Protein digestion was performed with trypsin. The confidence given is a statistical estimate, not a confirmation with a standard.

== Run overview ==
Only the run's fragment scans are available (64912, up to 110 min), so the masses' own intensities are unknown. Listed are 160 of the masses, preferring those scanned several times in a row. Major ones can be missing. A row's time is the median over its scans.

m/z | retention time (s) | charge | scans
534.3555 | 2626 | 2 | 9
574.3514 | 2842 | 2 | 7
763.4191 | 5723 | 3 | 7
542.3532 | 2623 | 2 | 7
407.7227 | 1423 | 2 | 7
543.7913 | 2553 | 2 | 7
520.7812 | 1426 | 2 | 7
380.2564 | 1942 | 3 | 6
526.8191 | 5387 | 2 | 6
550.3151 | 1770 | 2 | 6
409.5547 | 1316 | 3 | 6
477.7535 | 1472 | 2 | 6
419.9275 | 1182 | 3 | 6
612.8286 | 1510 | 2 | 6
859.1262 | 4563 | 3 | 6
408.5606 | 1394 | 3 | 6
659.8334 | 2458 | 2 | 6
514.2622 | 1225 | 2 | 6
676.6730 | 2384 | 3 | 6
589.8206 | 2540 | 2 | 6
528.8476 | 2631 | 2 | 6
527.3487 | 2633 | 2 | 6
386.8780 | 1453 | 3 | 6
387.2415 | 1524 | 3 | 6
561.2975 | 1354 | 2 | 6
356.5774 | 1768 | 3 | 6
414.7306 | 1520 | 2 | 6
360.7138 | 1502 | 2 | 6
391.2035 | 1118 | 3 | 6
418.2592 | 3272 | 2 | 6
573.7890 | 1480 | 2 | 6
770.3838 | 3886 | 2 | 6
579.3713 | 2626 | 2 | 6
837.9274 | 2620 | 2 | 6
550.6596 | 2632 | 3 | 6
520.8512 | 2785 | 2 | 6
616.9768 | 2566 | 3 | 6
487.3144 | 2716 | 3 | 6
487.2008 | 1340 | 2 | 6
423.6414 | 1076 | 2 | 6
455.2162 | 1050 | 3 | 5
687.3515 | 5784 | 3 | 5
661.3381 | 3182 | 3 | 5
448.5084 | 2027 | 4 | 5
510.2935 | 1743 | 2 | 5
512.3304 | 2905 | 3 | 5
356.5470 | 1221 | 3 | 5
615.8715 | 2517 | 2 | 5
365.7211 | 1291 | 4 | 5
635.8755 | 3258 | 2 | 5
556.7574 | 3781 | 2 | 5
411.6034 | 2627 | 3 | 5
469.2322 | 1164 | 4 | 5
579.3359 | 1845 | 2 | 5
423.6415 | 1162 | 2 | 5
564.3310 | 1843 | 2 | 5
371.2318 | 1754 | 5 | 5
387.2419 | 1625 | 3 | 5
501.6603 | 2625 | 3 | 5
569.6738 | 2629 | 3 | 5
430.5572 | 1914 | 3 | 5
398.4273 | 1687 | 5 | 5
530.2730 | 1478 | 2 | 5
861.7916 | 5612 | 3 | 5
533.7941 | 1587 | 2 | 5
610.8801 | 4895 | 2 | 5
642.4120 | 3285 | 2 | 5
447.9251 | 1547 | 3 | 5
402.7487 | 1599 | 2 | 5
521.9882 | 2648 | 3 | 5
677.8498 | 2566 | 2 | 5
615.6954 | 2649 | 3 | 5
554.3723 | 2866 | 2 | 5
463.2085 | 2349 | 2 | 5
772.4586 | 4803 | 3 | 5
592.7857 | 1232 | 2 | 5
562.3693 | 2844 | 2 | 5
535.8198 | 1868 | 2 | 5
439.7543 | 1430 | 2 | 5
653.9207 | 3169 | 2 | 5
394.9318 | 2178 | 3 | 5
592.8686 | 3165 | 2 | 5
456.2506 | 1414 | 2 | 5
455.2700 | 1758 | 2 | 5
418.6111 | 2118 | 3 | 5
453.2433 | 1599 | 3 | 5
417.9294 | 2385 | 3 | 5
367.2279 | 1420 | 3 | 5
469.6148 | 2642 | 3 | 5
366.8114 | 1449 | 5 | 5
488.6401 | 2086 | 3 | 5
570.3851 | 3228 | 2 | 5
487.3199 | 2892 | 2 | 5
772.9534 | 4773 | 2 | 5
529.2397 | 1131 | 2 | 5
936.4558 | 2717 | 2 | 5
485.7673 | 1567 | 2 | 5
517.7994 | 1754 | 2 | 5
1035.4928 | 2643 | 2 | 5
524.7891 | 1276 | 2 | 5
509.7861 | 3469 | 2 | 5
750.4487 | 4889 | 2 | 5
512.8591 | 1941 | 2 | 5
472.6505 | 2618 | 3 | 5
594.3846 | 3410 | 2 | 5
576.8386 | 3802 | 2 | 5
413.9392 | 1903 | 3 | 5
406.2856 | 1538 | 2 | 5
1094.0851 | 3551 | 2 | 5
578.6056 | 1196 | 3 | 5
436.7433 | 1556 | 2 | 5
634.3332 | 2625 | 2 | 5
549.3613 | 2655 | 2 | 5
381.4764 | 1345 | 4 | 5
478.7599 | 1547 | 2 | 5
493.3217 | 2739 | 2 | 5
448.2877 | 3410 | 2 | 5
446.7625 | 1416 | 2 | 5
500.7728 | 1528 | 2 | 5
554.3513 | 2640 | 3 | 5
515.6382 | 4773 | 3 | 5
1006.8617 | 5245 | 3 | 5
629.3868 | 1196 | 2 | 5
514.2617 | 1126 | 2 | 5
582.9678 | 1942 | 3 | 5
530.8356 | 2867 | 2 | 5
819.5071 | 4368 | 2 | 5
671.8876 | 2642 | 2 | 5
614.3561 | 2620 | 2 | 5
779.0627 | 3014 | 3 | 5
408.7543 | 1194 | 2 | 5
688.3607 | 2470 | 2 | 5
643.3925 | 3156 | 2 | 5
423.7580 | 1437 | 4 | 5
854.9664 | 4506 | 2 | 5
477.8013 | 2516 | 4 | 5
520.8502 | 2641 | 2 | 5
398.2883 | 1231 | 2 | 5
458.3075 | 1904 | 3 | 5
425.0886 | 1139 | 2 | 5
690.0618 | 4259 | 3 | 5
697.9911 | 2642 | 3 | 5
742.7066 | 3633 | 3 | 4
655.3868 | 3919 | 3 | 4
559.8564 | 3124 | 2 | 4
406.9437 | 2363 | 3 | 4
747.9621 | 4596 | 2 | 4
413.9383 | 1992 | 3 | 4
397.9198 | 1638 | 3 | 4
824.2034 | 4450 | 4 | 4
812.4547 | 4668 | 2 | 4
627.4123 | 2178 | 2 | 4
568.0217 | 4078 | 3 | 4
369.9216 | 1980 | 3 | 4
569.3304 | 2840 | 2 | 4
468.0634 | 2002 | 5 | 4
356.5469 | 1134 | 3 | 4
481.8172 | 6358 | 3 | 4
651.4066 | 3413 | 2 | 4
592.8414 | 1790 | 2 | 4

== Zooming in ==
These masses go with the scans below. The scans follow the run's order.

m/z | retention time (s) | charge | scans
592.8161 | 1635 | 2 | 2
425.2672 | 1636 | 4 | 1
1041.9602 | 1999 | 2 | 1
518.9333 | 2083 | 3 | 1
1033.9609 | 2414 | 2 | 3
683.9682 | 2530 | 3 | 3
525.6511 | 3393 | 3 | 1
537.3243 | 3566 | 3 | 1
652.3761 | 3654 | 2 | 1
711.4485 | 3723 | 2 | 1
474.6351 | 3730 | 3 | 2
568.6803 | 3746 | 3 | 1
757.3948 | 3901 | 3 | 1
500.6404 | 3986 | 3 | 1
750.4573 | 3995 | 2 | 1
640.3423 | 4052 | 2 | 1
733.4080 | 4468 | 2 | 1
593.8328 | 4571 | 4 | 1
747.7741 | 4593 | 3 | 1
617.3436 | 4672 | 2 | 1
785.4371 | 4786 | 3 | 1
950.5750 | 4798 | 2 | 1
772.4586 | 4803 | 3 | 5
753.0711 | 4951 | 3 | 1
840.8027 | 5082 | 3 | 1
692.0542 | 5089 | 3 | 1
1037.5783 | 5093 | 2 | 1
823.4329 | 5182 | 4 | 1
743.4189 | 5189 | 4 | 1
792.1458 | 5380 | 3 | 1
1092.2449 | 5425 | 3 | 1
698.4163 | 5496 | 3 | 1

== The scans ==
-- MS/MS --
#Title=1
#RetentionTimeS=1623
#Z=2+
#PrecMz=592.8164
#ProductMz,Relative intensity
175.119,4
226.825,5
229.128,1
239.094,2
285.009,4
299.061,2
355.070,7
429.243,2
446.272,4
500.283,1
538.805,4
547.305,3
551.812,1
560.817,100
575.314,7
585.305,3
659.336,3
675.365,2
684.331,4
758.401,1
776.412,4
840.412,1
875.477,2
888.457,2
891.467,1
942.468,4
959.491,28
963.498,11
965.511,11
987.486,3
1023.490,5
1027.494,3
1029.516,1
Fragment annotation:
175.119  y1 +R
446.272  y4 +TVA
575.314  y5 +E
840.412  b5
229.128  y2-NH3
429.243  y4-NH3
659.336  y6-NH3
675.365  b4-CH4SO
776.412  b5-CH4SO
875.477  b6-CH4SO
560.817  prec-CH4SO++
Best match: (tmtpro)-GM(ox)TETVAR
ID confidence: 90%

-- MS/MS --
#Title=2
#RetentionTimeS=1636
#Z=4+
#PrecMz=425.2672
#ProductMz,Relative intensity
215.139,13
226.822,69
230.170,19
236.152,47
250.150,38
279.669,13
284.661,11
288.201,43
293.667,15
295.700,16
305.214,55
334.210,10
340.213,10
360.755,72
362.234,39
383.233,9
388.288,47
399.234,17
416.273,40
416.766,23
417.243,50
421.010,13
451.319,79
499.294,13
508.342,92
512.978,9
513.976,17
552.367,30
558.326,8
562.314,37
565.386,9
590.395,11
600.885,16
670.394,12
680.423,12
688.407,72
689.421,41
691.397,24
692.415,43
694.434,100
Fragment annotation:
451.319  y1 +K(tmtpro)
552.367  y2 +T
680.423  y3 +Q
362.234  b1 +(tmtpro)-G
499.294  b2 +H
250.150  b2++
293.667  b3++ +S
340.213  b4+++ +K(tmtpro)
284.661  b3-H2O++
558.326  a3
421.010  prec-NH3++++
305.214  tag ion
Best match: (tmtpro)-GHSK(tmtpro)QTK(tmtpro)
ID confidence: 95%

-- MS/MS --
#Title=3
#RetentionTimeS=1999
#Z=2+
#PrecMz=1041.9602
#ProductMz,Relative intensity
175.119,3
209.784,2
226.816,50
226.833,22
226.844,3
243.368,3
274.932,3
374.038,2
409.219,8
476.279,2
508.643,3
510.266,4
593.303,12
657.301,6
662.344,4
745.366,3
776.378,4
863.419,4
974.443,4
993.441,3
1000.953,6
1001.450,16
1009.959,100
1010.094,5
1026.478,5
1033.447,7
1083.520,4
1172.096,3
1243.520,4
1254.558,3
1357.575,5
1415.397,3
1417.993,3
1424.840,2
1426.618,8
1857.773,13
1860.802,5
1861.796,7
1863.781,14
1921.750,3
Fragment annotation:
175.119  y1 +R
409.219  y3 +YA
510.266  y4 +T
657.301  y5 +M(ox)
476.279  b2 +(tmtpro)-GN
662.344  b4 +GE
776.378  b5 +N
863.419  b6 +S
1026.478  b7 +Y
1254.558  b10 +GGN
1426.618  b12 +GD
593.303  y5-CH4SO
993.441  y10-CH4SO
1357.575  y13-CH4SO
1009.959  prec-CH4SO++
1033.447  prec-NH3++
Best match: (tmtpro)-GNGENSYGGNGDM(ox)TYAR
ID confidence: 99%

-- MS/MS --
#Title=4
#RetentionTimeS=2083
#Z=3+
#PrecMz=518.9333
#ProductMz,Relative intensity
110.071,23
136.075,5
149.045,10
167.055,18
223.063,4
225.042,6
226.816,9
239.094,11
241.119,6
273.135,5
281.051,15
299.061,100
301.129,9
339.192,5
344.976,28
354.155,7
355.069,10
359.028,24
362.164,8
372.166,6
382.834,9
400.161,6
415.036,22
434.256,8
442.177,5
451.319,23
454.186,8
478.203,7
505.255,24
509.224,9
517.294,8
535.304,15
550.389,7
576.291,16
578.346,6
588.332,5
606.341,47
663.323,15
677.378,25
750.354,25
Fragment annotation:
505.255  y5
576.291  y6 +A
663.323  y7 +S
750.354  y8 +S
434.256  b1 +(tmtpro)-E
535.304  b2 +T
606.341  b3 +A
677.378  b4 +A
517.294  b2-H2O
588.332  b3-H2O
578.346  a3
Best match: (tmtpro)-ETAAQSSAGAAMR
ID confidence: 99%

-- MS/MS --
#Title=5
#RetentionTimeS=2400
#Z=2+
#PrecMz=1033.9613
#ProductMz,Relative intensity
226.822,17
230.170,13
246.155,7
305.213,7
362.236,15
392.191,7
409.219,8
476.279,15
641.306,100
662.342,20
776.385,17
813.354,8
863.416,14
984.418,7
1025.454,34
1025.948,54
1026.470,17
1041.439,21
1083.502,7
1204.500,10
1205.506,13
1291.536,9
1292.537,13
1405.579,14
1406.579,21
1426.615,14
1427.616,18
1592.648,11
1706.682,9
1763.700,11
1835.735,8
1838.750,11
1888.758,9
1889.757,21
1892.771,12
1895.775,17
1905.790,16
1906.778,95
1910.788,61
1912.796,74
Relative to scan 3, the neutral mass is about 16.00 Da lighter. The peaks in common include scan 3's b2, b4, b5, b6, b7, b12 and y3. Shifted by that mass: that scan's y5 to 641.306.
Fragment annotation:
246.155  y2 +AR
409.219  y3 +Y
641.306  y5 +MT
813.354  y7 +GD
984.418  y9 +GN
1041.439  y10 +G
1204.500  y11 +Y
1291.536  y12 +S
1405.579  y13 +N
362.236  b1 +(tmtpro)-G
476.279  b2 +N
662.342  b4 +GE
776.385  b5 +N
863.416  b6 +S
1026.470  b7 +Y
1083.502  b8 +G
1426.615  b12
392.191  y3-NH3
1025.454  prec-NH3++
305.213  tag ion
1025.948  prec-NH3++ isotope
1205.506  y11 isotope
1292.537  y12 isotope
1406.579  y13 isotope
1427.616  b12 isotope
Best match: (tmtpro)-GNGENSYGGNGDMTYAR
ID confidence: 99%

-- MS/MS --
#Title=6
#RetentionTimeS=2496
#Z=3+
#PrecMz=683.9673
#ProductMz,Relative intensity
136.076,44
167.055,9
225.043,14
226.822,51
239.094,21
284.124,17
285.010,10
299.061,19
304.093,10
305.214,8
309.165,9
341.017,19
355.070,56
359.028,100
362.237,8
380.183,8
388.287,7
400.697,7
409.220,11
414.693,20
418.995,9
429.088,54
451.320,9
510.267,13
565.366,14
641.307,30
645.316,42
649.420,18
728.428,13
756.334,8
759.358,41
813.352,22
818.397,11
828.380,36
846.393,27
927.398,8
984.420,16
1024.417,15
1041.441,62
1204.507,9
Compared with scan 5, the neutral mass is about 17.03 Da lighter. Shared peaks include that scan's b1, y3, y5, y7, y9, y10 and y11. Shifted by that mass: scan 5's b4 to 645.316, b5 to 759.358, b6 to 846.393.
Fragment annotation:
409.220  y3 +YAR
510.267  y4 +T
641.307  y5 +M
756.334  y6 +D
813.352  y7 +G
927.398  y8 +N
984.420  y9 +G
1041.441  y10 +G
1204.507  y11 +Y
362.237  b1 +(tmtpro)-G
645.316  b4 +N(-nh3)GE
759.358  b5 +N
846.393  b6 +S
1024.417  y10-NH3
828.380  b6-H2O
818.397  a6
136.076  immonium Y
305.214  tag ion
Best match: (tmtpro)-GN(-nh3)GENSYGGNGDMTYAR
ID confidence: 70%
Competing matches: something else (30%)

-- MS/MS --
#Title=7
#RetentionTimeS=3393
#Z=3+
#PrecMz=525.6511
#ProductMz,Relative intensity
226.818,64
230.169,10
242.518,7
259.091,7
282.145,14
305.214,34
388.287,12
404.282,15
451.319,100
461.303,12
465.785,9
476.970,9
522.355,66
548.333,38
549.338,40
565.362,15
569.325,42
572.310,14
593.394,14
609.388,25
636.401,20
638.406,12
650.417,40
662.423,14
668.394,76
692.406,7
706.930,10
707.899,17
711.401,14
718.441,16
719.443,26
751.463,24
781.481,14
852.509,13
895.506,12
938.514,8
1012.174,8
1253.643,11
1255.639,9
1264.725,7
Fragment annotation:
451.319  y1 +K(tmtpro)
522.355  y2 +A
609.388  y3 +S
569.325  b2 +(tmtpro)-TY
668.394  b3 +V
781.481  b4 +I
305.214  tag ion
Best match: (tmtpro)-TYVINASAK(tmtpro)
ID confidence: 99%

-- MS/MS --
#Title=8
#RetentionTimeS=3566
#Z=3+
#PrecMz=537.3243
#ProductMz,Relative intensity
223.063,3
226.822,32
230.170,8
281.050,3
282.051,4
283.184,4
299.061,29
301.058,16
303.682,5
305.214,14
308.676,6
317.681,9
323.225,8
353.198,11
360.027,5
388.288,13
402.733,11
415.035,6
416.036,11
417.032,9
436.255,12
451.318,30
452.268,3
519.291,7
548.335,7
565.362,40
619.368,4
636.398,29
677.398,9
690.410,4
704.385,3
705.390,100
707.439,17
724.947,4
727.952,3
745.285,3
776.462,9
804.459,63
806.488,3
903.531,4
Fragment annotation:
451.318  y1 +K(tmtpro)
565.362  y2 +N
283.184  y2++
636.398  y3 +A
707.439  y4 +A
436.255  b1 +(tmtpro)-M
705.390  b4 +TPA
804.459  b5 +V
903.531  b6 +V
548.335  y2-NH3
619.368  y3-NH3
690.410  y4-NH3
519.291  b2-H2O
677.398  a4
776.462  a5
305.214  tag ion
Best match: (tmtpro)-MTPAVVAANK(tmtpro)
ID confidence: 99%

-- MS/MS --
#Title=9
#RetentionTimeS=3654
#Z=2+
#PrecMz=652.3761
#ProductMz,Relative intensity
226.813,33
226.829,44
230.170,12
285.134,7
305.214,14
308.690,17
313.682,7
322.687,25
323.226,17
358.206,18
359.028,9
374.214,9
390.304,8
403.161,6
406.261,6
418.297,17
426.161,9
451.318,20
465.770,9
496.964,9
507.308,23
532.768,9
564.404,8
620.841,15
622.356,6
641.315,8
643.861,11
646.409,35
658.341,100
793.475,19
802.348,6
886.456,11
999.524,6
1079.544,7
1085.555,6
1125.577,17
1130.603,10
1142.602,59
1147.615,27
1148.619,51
Fragment annotation:
374.214  y3 +AQR
658.341  y5 +FH
886.456  y7 +LD
418.297  b1 +(tmtpro)-L
646.409  b3 +LD
793.475  b4 +F
465.770  b5++ +H
641.315  y5-NH3
390.304  a1
643.861  prec-NH3++
305.214  tag ion
Best match: (tmtpro)-LLDFHAQR
ID confidence: 90%

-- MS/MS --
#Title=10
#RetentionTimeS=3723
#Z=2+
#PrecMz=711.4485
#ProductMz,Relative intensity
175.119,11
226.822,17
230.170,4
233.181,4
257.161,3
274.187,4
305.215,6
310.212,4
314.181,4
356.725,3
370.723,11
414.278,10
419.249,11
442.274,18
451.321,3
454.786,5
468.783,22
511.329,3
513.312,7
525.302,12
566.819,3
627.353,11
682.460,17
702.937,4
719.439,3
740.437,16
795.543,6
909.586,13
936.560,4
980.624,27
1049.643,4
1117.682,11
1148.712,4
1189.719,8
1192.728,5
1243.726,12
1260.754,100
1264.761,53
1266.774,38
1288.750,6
Fragment annotation:
175.119  y1 +R
274.187  y2 +V
682.460  y6
795.543  y7 +L
909.586  y8 +N
980.624  y9 +A
442.274  b1 +(tmtpro)-H
513.312  b2 +A
627.353  b3 +N
740.437  b4 +L
419.249  b5++ +P
936.560  b6 +V
468.783  b6++
1049.643  b7 +L
1148.712  b8 +V
257.161  y2-NH3
414.278  a1
702.937  prec-NH3++
310.212  internal-LPV
305.215  tag ion
Best match: (tmtpro)-HANLPVLVVR
ID confidence: 99%

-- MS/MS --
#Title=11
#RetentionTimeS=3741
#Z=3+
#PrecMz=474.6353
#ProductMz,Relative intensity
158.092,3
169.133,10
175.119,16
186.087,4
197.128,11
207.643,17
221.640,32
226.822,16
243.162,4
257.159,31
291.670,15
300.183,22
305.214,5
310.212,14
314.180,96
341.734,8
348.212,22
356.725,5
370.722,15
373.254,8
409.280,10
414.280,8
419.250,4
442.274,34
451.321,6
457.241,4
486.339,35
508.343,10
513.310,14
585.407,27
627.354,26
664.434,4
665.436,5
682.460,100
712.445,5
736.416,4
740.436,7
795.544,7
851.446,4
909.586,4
The same neutral mass as scan 10, in a different charge state and at about the same time. Recurring here: scan 10's b2, b3, b4, b5++, y1, y6, y7 and y8.
Fragment annotation:
175.119  y1 +R
373.254  y3 +VV
486.339  y4 +L
585.407  y5 +V
682.460  y6 +P
341.734  y6++
795.544  y7 +L
909.586  y8 +N
442.274  b1 +(tmtpro)-H
221.640  b1++
513.310  b2 +A
257.159  b2++
627.354  b3 +N
314.180  b3++
740.436  b4 +L
370.722  b4++
419.250  b5++ +P
158.092  y1-NH3
665.436  y6-NH3
414.280  a1
712.445  a4
169.133  internal-PV-CO
186.087  internal-AN
197.128  internal-PV
310.212  internal-LPV
409.280  internal-PVLV
305.214  tag ion
Best match: (tmtpro)-HANLPVLVVR
ID confidence: 99%

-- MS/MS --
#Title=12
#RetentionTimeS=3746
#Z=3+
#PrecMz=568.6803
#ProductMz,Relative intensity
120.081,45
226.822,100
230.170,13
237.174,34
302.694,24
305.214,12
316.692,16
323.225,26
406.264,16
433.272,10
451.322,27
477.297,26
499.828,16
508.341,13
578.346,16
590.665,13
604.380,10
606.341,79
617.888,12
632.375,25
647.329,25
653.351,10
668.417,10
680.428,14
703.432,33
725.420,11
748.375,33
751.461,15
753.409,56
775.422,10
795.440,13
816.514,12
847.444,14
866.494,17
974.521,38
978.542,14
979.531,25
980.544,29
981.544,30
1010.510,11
Fragment annotation:
451.322  y1 +K(tmtpro)
508.341  y2 +G
680.428  y4 +TA
751.461  y5 +A
703.432  b4
816.514  b5 +I
477.297  b6++ +H
305.214  tag ion
Best match: (tmtpro)-LGIDIHATAGK(tmtpro)
ID confidence: 90%

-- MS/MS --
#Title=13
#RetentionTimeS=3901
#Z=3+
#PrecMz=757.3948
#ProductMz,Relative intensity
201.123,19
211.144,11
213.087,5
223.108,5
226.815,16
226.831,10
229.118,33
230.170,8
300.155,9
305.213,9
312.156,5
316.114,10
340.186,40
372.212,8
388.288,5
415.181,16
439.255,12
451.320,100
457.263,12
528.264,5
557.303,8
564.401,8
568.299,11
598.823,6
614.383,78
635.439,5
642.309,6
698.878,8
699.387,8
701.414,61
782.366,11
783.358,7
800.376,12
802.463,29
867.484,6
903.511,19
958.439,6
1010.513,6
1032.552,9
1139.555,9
Fragment annotation:
451.320  y1 +K(tmtpro)
614.383  y2 +Y
701.414  y3 +S
802.463  y4 +T
903.511  y5 +T
1032.552  y6 +E
229.118  b2 +VE
300.155  b3 +A
415.181  b4 +D
528.264  b5 +L
642.309  b6 +N
800.376  b8 +GT
1010.513  b10 +PI
1139.555  b11 +E
557.303  y7-H2O++
782.366  b8-H2O
783.358  b8-NH3
201.123  a2
211.144  internal-PI
316.114  internal-EAD
340.186  internal-PIE
439.255  internal-PIEV
568.299  internal-PIEVE
305.213  tag ion
Best match: VEADLNGTPIEVETTSYK(tmtpro)
ID confidence: 99%

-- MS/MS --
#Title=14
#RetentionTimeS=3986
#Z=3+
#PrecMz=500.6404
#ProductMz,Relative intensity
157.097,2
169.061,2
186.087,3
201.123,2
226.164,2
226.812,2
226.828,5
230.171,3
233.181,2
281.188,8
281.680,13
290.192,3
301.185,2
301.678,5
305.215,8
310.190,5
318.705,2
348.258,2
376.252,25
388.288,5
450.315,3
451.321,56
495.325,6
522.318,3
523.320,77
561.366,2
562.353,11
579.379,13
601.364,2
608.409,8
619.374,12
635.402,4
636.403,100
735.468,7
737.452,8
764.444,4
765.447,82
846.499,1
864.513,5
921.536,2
Fragment annotation:
451.321  y1 +K(tmtpro)
226.164  y1++
579.379  y2 +Q
290.192  y2++
318.705  y3++ +G
735.468  y4 +V
376.252  b1 +(tmtpro)-A
523.320  b2 +F
636.403  b3 +I
765.447  b4 +E
864.513  b5 +V
921.536  b6 +G
561.366  y2-H2O
562.353  y2-NH3
281.680  y2-NH3++
619.374  y3-NH3
310.190  y3-NH3++
846.499  b5-H2O
348.258  a1
495.325  a2
608.409  a3
737.452  a4
157.097  internal-VG
186.087  internal-GQ
305.215  tag ion
Best match: (tmtpro)-AFIEVGQK(tmtpro)
ID confidence: 99%

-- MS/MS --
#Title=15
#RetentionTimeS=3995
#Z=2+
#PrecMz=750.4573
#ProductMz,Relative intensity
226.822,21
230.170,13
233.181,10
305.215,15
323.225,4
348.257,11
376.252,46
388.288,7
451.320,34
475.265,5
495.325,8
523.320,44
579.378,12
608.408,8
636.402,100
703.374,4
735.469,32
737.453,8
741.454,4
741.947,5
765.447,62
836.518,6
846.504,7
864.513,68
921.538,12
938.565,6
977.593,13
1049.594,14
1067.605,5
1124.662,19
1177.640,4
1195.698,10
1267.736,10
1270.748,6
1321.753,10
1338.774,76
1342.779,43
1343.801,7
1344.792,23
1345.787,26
The same neutral mass as scan 14, in a different charge state and at about the same time. The peaks in common include scan 14's b2, b3, b4, b5, b6, y1, y2 and y4.
Fragment annotation:
451.320  y1 +K(tmtpro)
579.378  y2 +Q
735.469  y4 +VG
977.593  y6 +IE
1124.662  y7 +F
376.252  b1 +(tmtpro)-A
523.320  b2 +F
636.402  b3 +I
765.447  b4 +E
864.513  b5 +V
921.538  b6 +G
1049.594  b7 +Q
846.504  b5-H2O
348.257  a1
495.325  a2
608.408  a3
737.453  a4
836.518  a5
741.454  prec-H2O++
741.947  prec-NH3++
305.215  tag ion
Best match: (tmtpro)-AFIEVGQK(tmtpro)
ID confidence: 99%

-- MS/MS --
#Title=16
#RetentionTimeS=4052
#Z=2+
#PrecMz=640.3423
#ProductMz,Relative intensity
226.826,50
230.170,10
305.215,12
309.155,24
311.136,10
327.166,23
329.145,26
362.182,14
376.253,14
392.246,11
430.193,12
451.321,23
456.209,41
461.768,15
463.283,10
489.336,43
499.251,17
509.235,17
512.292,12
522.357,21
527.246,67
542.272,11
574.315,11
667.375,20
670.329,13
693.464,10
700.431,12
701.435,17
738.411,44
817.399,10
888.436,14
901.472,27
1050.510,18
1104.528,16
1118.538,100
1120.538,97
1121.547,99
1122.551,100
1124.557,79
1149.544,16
Fragment annotation:
542.272  y4
670.329  y6 +GA
817.399  y7 +F
888.436  y8 +A
392.246  b1 +(tmtpro)-S
463.283  b2 +A
667.375  b4 +FG
738.411  b5 +A
901.472  b6 +Y
362.182  y3-NH3
305.215  tag ion
Best match: (tmtpro)-SAFGAYFGR
ID confidence: 90%

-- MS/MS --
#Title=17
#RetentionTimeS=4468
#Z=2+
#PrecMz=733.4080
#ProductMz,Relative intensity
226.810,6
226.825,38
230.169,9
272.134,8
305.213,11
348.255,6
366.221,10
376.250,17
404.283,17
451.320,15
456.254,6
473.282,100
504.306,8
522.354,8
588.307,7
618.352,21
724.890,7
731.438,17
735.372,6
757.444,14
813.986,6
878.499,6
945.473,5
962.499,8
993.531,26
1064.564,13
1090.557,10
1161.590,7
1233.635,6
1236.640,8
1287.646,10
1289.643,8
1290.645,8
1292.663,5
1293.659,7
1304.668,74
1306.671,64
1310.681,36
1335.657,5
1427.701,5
Fragment annotation:
473.282  y4
588.307  y5 +D
735.372  y6 +F
962.499  y8 +NI
1090.557  y9 +Q
376.250  b1 +(tmtpro)-A
504.306  b2 +Q
618.352  b3 +N
731.438  b4 +I
878.499  b5 +F
993.531  b6 +D
1064.564  b7 +A
272.134  y2-NH3
456.254  y4-NH3
945.473  y8-NH3
348.255  a1
724.890  prec-NH3++
305.213  tag ion
Best match: (tmtpro)-AQNIFDALNR
ID confidence: 99%

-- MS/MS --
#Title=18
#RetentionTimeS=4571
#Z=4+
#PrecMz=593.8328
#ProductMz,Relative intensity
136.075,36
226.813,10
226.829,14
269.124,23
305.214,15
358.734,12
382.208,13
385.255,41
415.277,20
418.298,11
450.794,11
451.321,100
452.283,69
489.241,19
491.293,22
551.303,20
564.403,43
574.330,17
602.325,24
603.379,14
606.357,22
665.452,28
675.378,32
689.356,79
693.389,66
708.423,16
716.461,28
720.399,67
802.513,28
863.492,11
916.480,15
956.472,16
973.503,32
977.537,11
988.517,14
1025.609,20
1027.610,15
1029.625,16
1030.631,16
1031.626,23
Fragment annotation:
451.321  y1 +K(tmtpro)
564.403  y2 +L
665.452  y3 +T
491.293  b1 +(tmtpro)-W
720.399  b3 +TQ
988.517  b6 +PGN
574.330  b2-H2O
269.124  internal-PGN
382.208  internal-PGNI
136.075  immonium Y
305.214  tag ion
Best match: (tmtpro)-WTQPGNIVTN(deam)GAYTLK(tmtpro)
ID confidence: 80%
Competing matches: something else (20%)

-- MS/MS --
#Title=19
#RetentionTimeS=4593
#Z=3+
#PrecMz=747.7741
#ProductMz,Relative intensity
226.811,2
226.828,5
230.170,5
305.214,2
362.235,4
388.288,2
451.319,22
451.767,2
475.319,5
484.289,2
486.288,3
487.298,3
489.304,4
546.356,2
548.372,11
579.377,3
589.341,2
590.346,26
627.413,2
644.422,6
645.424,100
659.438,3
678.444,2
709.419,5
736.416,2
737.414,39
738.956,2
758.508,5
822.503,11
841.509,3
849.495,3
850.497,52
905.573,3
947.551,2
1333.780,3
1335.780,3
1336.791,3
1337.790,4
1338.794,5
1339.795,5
Fragment annotation:
451.319  y1 +K(tmtpro)
579.377  y2 +Q
678.444  y3 +V
841.509  y4 +Y
1339.795  y9
475.319  b2 +(tmtpro)-VA
546.356  b3 +A
659.438  b4 +L
305.214  tag ion
Best match: (tmtpro)-VAALN(deam)GAGTLQVYVQK(tmtpro)
ID confidence: 85%
Competing matches: something else (15%)

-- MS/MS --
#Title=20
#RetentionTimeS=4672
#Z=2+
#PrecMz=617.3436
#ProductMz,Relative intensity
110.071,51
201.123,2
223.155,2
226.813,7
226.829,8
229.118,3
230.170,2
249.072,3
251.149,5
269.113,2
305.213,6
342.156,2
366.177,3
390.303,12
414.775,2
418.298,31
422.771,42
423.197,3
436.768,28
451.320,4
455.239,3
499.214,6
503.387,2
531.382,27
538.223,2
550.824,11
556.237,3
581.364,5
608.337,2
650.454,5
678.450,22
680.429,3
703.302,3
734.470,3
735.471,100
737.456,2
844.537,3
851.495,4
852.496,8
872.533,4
Fragment annotation:
249.072  y2 +DD
499.214  y4 +HL
556.237  y5 +G
703.302  y6 +F
418.298  b1 +(tmtpro)-I
531.382  b2 +L
678.450  b3 +F
735.471  b4 +G
872.533  b5 +H
436.768  b5++
550.824  b7++ +LD
538.223  y5-H2O
390.303  a1
503.387  a2
650.454  a3
844.537  a5
608.337  prec-H2O++
201.123  internal-LD-CO
223.155  internal-HL-CO
229.118  internal-LD
251.149  internal-HL
342.156  internal-FGH
366.177  internal-HLD
423.197  internal-GHLD
455.239  internal-LFGH
110.071  immonium H
305.213  tag ion
Best match: (tmtpro)-ILFGHLDD
ID confidence: 99%

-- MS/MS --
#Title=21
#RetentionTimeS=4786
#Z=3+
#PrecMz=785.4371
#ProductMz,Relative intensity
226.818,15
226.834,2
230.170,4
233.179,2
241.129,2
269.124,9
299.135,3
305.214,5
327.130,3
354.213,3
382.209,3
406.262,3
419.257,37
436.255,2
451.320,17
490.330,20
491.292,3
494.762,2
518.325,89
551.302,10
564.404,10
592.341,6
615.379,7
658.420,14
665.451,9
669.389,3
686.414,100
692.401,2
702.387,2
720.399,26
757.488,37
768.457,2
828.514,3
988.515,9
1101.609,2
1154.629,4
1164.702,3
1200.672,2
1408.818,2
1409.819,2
Fragment annotation:
451.320  y1 +K(tmtpro)
564.404  y2 +L
665.451  y3 +T
828.514  y4 +Y
1154.629  y8
491.292  b1 +(tmtpro)-W
592.341  b2 +T
720.399  b3 +Q
988.515  b6 +PGN
1101.609  b7 +I
1200.672  b8 +V
702.387  b3-H2O
692.401  a3
269.124  internal-PGN
327.130  internal-TN(-nh3)GA
382.209  internal-PGNI
305.214  tag ion
Best match: (tmtpro)-WTQPGNIVTN(-nh3)GAYTLK(tmtpro)
ID confidence: 70%
Competing matches: something else (30%)

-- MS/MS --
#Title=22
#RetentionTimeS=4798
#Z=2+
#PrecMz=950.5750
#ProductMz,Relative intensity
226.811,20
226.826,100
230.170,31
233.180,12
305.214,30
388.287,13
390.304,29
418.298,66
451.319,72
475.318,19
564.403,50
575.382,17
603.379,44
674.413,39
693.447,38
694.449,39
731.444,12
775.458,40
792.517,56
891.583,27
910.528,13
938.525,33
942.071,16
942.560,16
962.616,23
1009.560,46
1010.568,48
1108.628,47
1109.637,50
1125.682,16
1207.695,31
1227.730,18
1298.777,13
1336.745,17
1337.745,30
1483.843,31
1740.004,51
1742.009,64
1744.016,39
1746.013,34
Fragment annotation:
451.319  y1 +K(tmtpro)
564.403  y2 +L
693.447  y3 +E
792.517  y4 +V
891.583  y5 +V
962.616  y6 +A
1125.682  y7 +Y
418.298  b1 +(tmtpro)-L
475.318  b2 +G
603.379  b3 +Q
674.413  b4 +A
775.458  b5 +T
938.525  b6 +Y
1009.560  b7 +A
1108.628  b8 +V
1207.695  b9 +V
1336.745  b10 +E
390.304  a1
575.382  a3
910.528  a6
305.214  tag ion
1010.568  b7 isotope
1109.637  b8 isotope
Best match: (tmtpro)-LGQATYAVVELK(tmtpro)
ID confidence: 99%

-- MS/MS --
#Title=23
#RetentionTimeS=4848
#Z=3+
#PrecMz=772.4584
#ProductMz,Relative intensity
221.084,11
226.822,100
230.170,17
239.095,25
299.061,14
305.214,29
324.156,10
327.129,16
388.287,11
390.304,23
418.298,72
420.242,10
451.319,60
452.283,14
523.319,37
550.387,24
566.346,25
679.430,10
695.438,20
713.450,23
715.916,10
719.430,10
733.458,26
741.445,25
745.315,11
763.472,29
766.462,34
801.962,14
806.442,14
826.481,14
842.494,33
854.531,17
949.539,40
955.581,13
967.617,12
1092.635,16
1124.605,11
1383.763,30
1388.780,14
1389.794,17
Fragment annotation:
451.319  y1 +K(tmtpro)
550.387  y2 +V
713.450  y3 +Y
842.494  y4 +E
955.581  y5 +L
1092.635  y6 +H
949.539  y13++
418.298  b1 +(tmtpro)-I
741.445  b4 +PPE
854.531  b5 +L
967.617  b6 +L
801.962  b11++
695.438  y3-H2O
390.304  a1
766.462  prec-H2O+++
324.156  internal-PPE
305.214  tag ion
Best match: (tmtpro)-IPPELLQQHLEYVK(tmtpro)
ID confidence: 99%

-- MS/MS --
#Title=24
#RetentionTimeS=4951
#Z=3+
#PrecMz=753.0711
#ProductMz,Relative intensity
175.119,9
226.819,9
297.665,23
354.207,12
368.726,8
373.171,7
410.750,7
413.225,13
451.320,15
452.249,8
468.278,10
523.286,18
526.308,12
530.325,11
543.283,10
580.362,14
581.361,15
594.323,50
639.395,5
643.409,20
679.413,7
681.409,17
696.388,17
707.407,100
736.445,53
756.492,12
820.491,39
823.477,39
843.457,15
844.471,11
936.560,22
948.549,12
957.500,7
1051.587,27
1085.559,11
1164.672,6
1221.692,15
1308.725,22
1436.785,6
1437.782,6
Fragment annotation:
451.320  y1 +K(tmtpro)
580.362  y2 +E
681.409  y3 +T
844.471  y4 +Y
468.278  b1 +(tmtpro)-Y
581.361  b2 +L
957.500  b5 +NFD
1085.559  b6 +Q
Best match: (tmtpro)-YLNFDQLSQYTEK(tmtpro)
ID confidence: 90%
Further peaks fit a co-eluting peptide: (tmtpro)-M(ox)AALIQSGLDLSPIITHR/3 at m/z 752.76, with y1 175.119, y3 413.225, b2 523.286, y4 526.308, b3 594.323, y5 639.395, b4 707.407, y6 736.445, b5 820.491, y7 823.477, y8 936.560, b6 948.549, y9 1051.587, y10 1164.672, y11 1221.692, y12 1308.725, y13 1436.785

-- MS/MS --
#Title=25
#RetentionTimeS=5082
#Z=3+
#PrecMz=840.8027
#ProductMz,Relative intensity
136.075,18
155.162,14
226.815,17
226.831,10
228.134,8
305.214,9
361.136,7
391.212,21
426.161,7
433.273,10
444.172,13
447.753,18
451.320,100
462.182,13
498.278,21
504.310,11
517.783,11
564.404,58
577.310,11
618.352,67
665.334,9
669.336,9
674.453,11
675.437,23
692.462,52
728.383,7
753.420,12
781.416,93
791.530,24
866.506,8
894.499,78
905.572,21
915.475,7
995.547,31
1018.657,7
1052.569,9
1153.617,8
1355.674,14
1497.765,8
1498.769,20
Fragment annotation:
451.320  y1 +K(tmtpro)
564.404  y2 +I
692.462  y3 +Q
791.530  y4 +V
905.572  y5 +N
1018.657  y6 +L
433.273  b2 +(tmtpro)-GA
504.310  b3 +A
618.352  b4 +N
781.416  b5 +Y
894.499  b6 +I
995.547  b7 +T
1052.569  b8 +G
1153.617  b9 +T
1355.674  b11 +SD
674.453  y3-H2O
675.437  y3-NH3
753.420  a5
866.506  a6
228.134  internal-LN
361.136  internal-GTSD
136.075  immonium Y
305.214  tag ion
Best match: (tmtpro)-GAANYITGTSDFLNVQIK(tmtpro)
ID confidence: 99%

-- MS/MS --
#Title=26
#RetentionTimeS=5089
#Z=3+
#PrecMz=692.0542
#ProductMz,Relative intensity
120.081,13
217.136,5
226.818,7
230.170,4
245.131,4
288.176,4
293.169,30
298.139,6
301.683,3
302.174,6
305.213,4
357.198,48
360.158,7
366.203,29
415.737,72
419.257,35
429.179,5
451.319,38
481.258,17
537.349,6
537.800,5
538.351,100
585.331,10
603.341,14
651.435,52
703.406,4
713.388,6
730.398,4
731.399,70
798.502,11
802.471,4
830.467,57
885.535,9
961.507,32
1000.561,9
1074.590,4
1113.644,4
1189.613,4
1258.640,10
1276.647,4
Fragment annotation:
451.319  y1 +K(tmtpro)
538.351  y2 +S
651.435  y3 +I
798.502  y4 +F
885.535  y5 +S
1000.561  y6 +D
1113.644  y7 +L
419.257  b1 +(tmtpro)-N
603.341  b3 +PS
731.399  b4 +Q
830.467  b5 +V
961.507  b6 +M
1074.590  b7 +L
1189.613  b8 +D
1276.647  b9 +S
585.331  b3-H2O
713.388  b4-H2O
1258.640  b9-H2O
703.406  a4
802.471  a5
217.136  internal-ML-CO
245.131  internal-ML
360.158  internal-MLD
120.081  immonium F
305.213  tag ion
Best match: (tmtpro)-NPSQVMLDSFISK(tmtpro)
ID confidence: 99%

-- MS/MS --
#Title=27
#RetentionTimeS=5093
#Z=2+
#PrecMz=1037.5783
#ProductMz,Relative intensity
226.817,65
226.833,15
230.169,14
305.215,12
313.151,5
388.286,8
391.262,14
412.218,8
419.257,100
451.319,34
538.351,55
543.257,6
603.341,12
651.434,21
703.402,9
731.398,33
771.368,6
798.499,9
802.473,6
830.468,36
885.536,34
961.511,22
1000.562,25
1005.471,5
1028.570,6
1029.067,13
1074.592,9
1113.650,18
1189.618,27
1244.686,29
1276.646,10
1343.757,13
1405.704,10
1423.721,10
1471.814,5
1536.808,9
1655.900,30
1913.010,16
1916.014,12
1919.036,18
The same neutral mass as scan 26, at another charge and at about the same time. The peaks in common include that scan's b9, y1, y2, y3, y4, y5, y6 and y7.
Fragment annotation:
451.319  y1 +K(tmtpro)
538.351  y2 +S
651.434  y3 +I
798.499  y4 +F
885.536  y5 +S
1000.562  y6 +D
1113.650  y7 +L
1244.686  y8 +M
1343.757  y9 +V
1471.814  y10 +Q
1655.900  y12 +PS
419.257  b1 +(tmtpro)-N
603.341  b3 +PS
731.398  b4 +Q
830.468  b5 +V
961.511  b6 +M
1074.592  b7 +L
1189.618  b8 +D
1276.646  b9 +S
1423.721  b10 +F
1536.808  b11 +I
1405.704  b10-H2O
391.262  a1
703.402  a4
802.473  a5
1028.570  prec-H2O++
1029.067  prec-NH3++
313.151  internal-PSQ
412.218  internal-PSQV
543.257  internal-PSQVM
305.215  tag ion
Best match: (tmtpro)-NPSQVMLDSFISK(tmtpro)
ID confidence: 99%

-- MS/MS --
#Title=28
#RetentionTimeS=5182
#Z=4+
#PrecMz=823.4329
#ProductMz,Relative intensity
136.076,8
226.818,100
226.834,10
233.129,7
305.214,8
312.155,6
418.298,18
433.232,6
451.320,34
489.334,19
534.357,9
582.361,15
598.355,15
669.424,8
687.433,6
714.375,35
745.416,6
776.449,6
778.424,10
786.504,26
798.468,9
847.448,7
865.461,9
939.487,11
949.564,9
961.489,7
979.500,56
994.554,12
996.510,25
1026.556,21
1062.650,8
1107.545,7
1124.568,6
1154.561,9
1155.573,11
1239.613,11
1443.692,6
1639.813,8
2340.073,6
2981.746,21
Fragment annotation:
451.320  y1 +K(tmtpro)
598.355  y2 +M(ox)
798.468  y4 +SI
1026.556  y16++
418.298  b1 +(tmtpro)-I
778.424  b5
865.461  b6 +S
979.500  b7 +N
1239.613  b9 +PY
534.357  y2-CH4SO
994.554  y16-CH4SO++
847.448  b6-H2O
961.489  b7-H2O
136.076  immonium Y
305.214  tag ion
Best match: (tmtpro)-ITGSDSNPYPPMSTQLESLGISIM(ox)K(tmtpro)
ID confidence: 90%

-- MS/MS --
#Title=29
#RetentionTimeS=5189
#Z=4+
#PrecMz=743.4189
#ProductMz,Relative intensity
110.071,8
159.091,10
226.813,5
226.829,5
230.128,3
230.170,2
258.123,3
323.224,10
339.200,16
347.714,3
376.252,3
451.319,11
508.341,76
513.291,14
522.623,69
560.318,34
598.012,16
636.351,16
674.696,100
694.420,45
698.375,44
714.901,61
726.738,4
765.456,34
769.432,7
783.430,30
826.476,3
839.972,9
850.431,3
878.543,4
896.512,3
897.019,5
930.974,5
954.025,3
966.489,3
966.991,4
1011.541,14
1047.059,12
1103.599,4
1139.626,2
Fragment annotation: none
Best match: no peptide assigned

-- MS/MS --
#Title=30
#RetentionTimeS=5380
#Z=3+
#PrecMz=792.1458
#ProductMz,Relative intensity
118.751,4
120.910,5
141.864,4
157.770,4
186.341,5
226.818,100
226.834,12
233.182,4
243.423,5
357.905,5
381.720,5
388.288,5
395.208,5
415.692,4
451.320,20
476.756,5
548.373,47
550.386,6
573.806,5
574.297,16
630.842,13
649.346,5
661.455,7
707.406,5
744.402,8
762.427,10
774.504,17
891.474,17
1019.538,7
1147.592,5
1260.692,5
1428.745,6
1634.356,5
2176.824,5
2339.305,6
Fragment annotation:
451.320  y1 +K(tmtpro)
548.373  y2 +P
661.455  y3 +L
649.346  b3 +(tmtpro)-SEQ
762.427  b4 +L
891.474  b5 +E
1019.538  b6 +Q
1147.592  b7 +Q
1260.692  b8 +L
Best match: (tmtpro)-SEQLEQQLQVLLLPK(tmtpro)
ID confidence: 99%

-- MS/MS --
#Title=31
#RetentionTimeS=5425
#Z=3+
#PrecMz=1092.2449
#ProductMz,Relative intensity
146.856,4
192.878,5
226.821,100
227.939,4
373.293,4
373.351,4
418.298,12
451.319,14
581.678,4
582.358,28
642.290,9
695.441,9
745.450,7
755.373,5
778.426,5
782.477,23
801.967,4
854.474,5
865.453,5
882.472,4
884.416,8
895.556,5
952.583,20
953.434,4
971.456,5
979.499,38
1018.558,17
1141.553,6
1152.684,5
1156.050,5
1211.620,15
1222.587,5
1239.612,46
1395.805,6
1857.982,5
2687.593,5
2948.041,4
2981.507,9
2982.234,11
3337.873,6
Relative to scan 28, the neutral mass is about 15.99 Da lighter. The peaks in common include that scan's b1, b5, b6, b7, b9 and y1. Shifted by that mass, divided by the ion's charge: that scan's y2 to 582.358, y4 to 782.477, y16++ to 1018.558.
Fragment annotation:
451.319  y1 +K(tmtpro)
582.358  y2 +M
695.441  y3 +I
782.477  y4 +S
895.556  y5 +I
952.583  y6 +G
1152.684  y8 +SL
1018.558  y16++
418.298  b1 +(tmtpro)-I
778.426  b5
865.453  b6 +S
979.499  b7 +N
1239.612  b9 +PY
1222.587  b9-NH3
1211.620  a9
642.290  internal-PPMSTQ
Best match: (tmtpro)-ITGSDSNPYPPMSTQLESLGISIMK(tmtpro)
ID confidence: 99%

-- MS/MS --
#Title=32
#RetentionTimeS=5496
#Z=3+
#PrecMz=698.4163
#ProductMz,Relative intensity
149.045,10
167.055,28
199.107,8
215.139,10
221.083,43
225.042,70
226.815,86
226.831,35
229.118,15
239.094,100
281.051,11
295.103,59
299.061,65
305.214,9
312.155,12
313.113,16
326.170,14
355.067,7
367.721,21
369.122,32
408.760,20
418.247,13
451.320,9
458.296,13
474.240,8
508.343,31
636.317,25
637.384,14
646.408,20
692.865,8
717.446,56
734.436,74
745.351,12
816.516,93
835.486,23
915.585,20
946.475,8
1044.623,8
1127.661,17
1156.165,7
Fragment annotation:
451.320  y1 +K(tmtpro)
508.343  y2 +G
637.384  y3 +E
734.436  y4 +P
367.721  y4++
835.486  y5 +T
418.247  y5++
646.408  b3 +(tmtpro)-LLD
717.446  b4 +A
816.516  b5 +V
915.585  b6 +V
1044.623  b7 +E
1127.661  b8-H2O
305.214  tag ion
Best match: (tmtpro)-LLDAVVETITPEGK(tmtpro)
ID confidence: 99%

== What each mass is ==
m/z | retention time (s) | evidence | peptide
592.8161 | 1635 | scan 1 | (tmtpro)-GM(ox)TETVAR
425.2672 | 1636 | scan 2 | (tmtpro)-GHSK(tmtpro)QTK(tmtpro)
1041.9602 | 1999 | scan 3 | (tmtpro)-GNGENSYGGNGDM(ox)TYAR
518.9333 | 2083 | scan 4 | (tmtpro)-ETAAQSSAGAAMR
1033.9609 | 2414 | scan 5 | (tmtpro)-GNGENSYGGNGDMTYAR
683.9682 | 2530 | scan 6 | (tmtpro)-GN(-nh3)GENSYGGNGDMTYAR (uncertain)
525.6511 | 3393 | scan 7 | (tmtpro)-TYVINASAK(tmtpro)
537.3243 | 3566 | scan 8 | (tmtpro)-MTPAVVAANK(tmtpro)
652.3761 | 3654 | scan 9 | (tmtpro)-LLDFHAQR
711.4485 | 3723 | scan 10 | (tmtpro)-HANLPVLVVR
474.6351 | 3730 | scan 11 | (tmtpro)-HANLPVLVVR
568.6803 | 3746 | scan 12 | (tmtpro)-LGIDIHATAGK(tmtpro)
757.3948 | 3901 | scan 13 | VEADLNGTPIEVETTSYK(tmtpro)
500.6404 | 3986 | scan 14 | (tmtpro)-AFIEVGQK(tmtpro)
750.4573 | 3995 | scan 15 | (tmtpro)-AFIEVGQK(tmtpro)
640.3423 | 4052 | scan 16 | (tmtpro)-SAFGAYFGR
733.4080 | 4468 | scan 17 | (tmtpro)-AQNIFDALNR
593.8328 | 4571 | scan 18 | (tmtpro)-WTQPGNIVTN(deam)GAYTLK(tmtpro) (uncertain)
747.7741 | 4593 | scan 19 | (tmtpro)-VAALN(deam)GAGTLQVYVQK(tmtpro)
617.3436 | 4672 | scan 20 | (tmtpro)-ILFGHLDD
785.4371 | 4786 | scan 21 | (tmtpro)-WTQPGNIVTN(-nh3)GAYTLK(tmtpro) (uncertain)
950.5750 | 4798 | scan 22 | (tmtpro)-LGQATYAVVELK(tmtpro)
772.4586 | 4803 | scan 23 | (tmtpro)-IPPELLQQHLEYVK(tmtpro)
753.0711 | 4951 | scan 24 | (tmtpro)-YLNFDQLSQYTEK(tmtpro)
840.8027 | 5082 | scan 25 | (tmtpro)-GAANYITGTSDFLNVQIK(tmtpro)
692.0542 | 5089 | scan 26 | (tmtpro)-NPSQVMLDSFISK(tmtpro)
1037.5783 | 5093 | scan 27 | (tmtpro)-NPSQVMLDSFISK(tmtpro)
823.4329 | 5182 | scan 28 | (tmtpro)-ITGSDSNPYPPMSTQLESLGISIM(ox)K(tmtpro)
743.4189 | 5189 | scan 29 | not assigned
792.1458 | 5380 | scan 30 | (tmtpro)-SEQLEQQLQVLLLPK(tmtpro)
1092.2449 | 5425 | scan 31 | (tmtpro)-ITGSDSNPYPPMSTQLESLGISIMK(tmtpro)
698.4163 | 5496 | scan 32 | (tmtpro)-LLDAVVETITPEGK(tmtpro)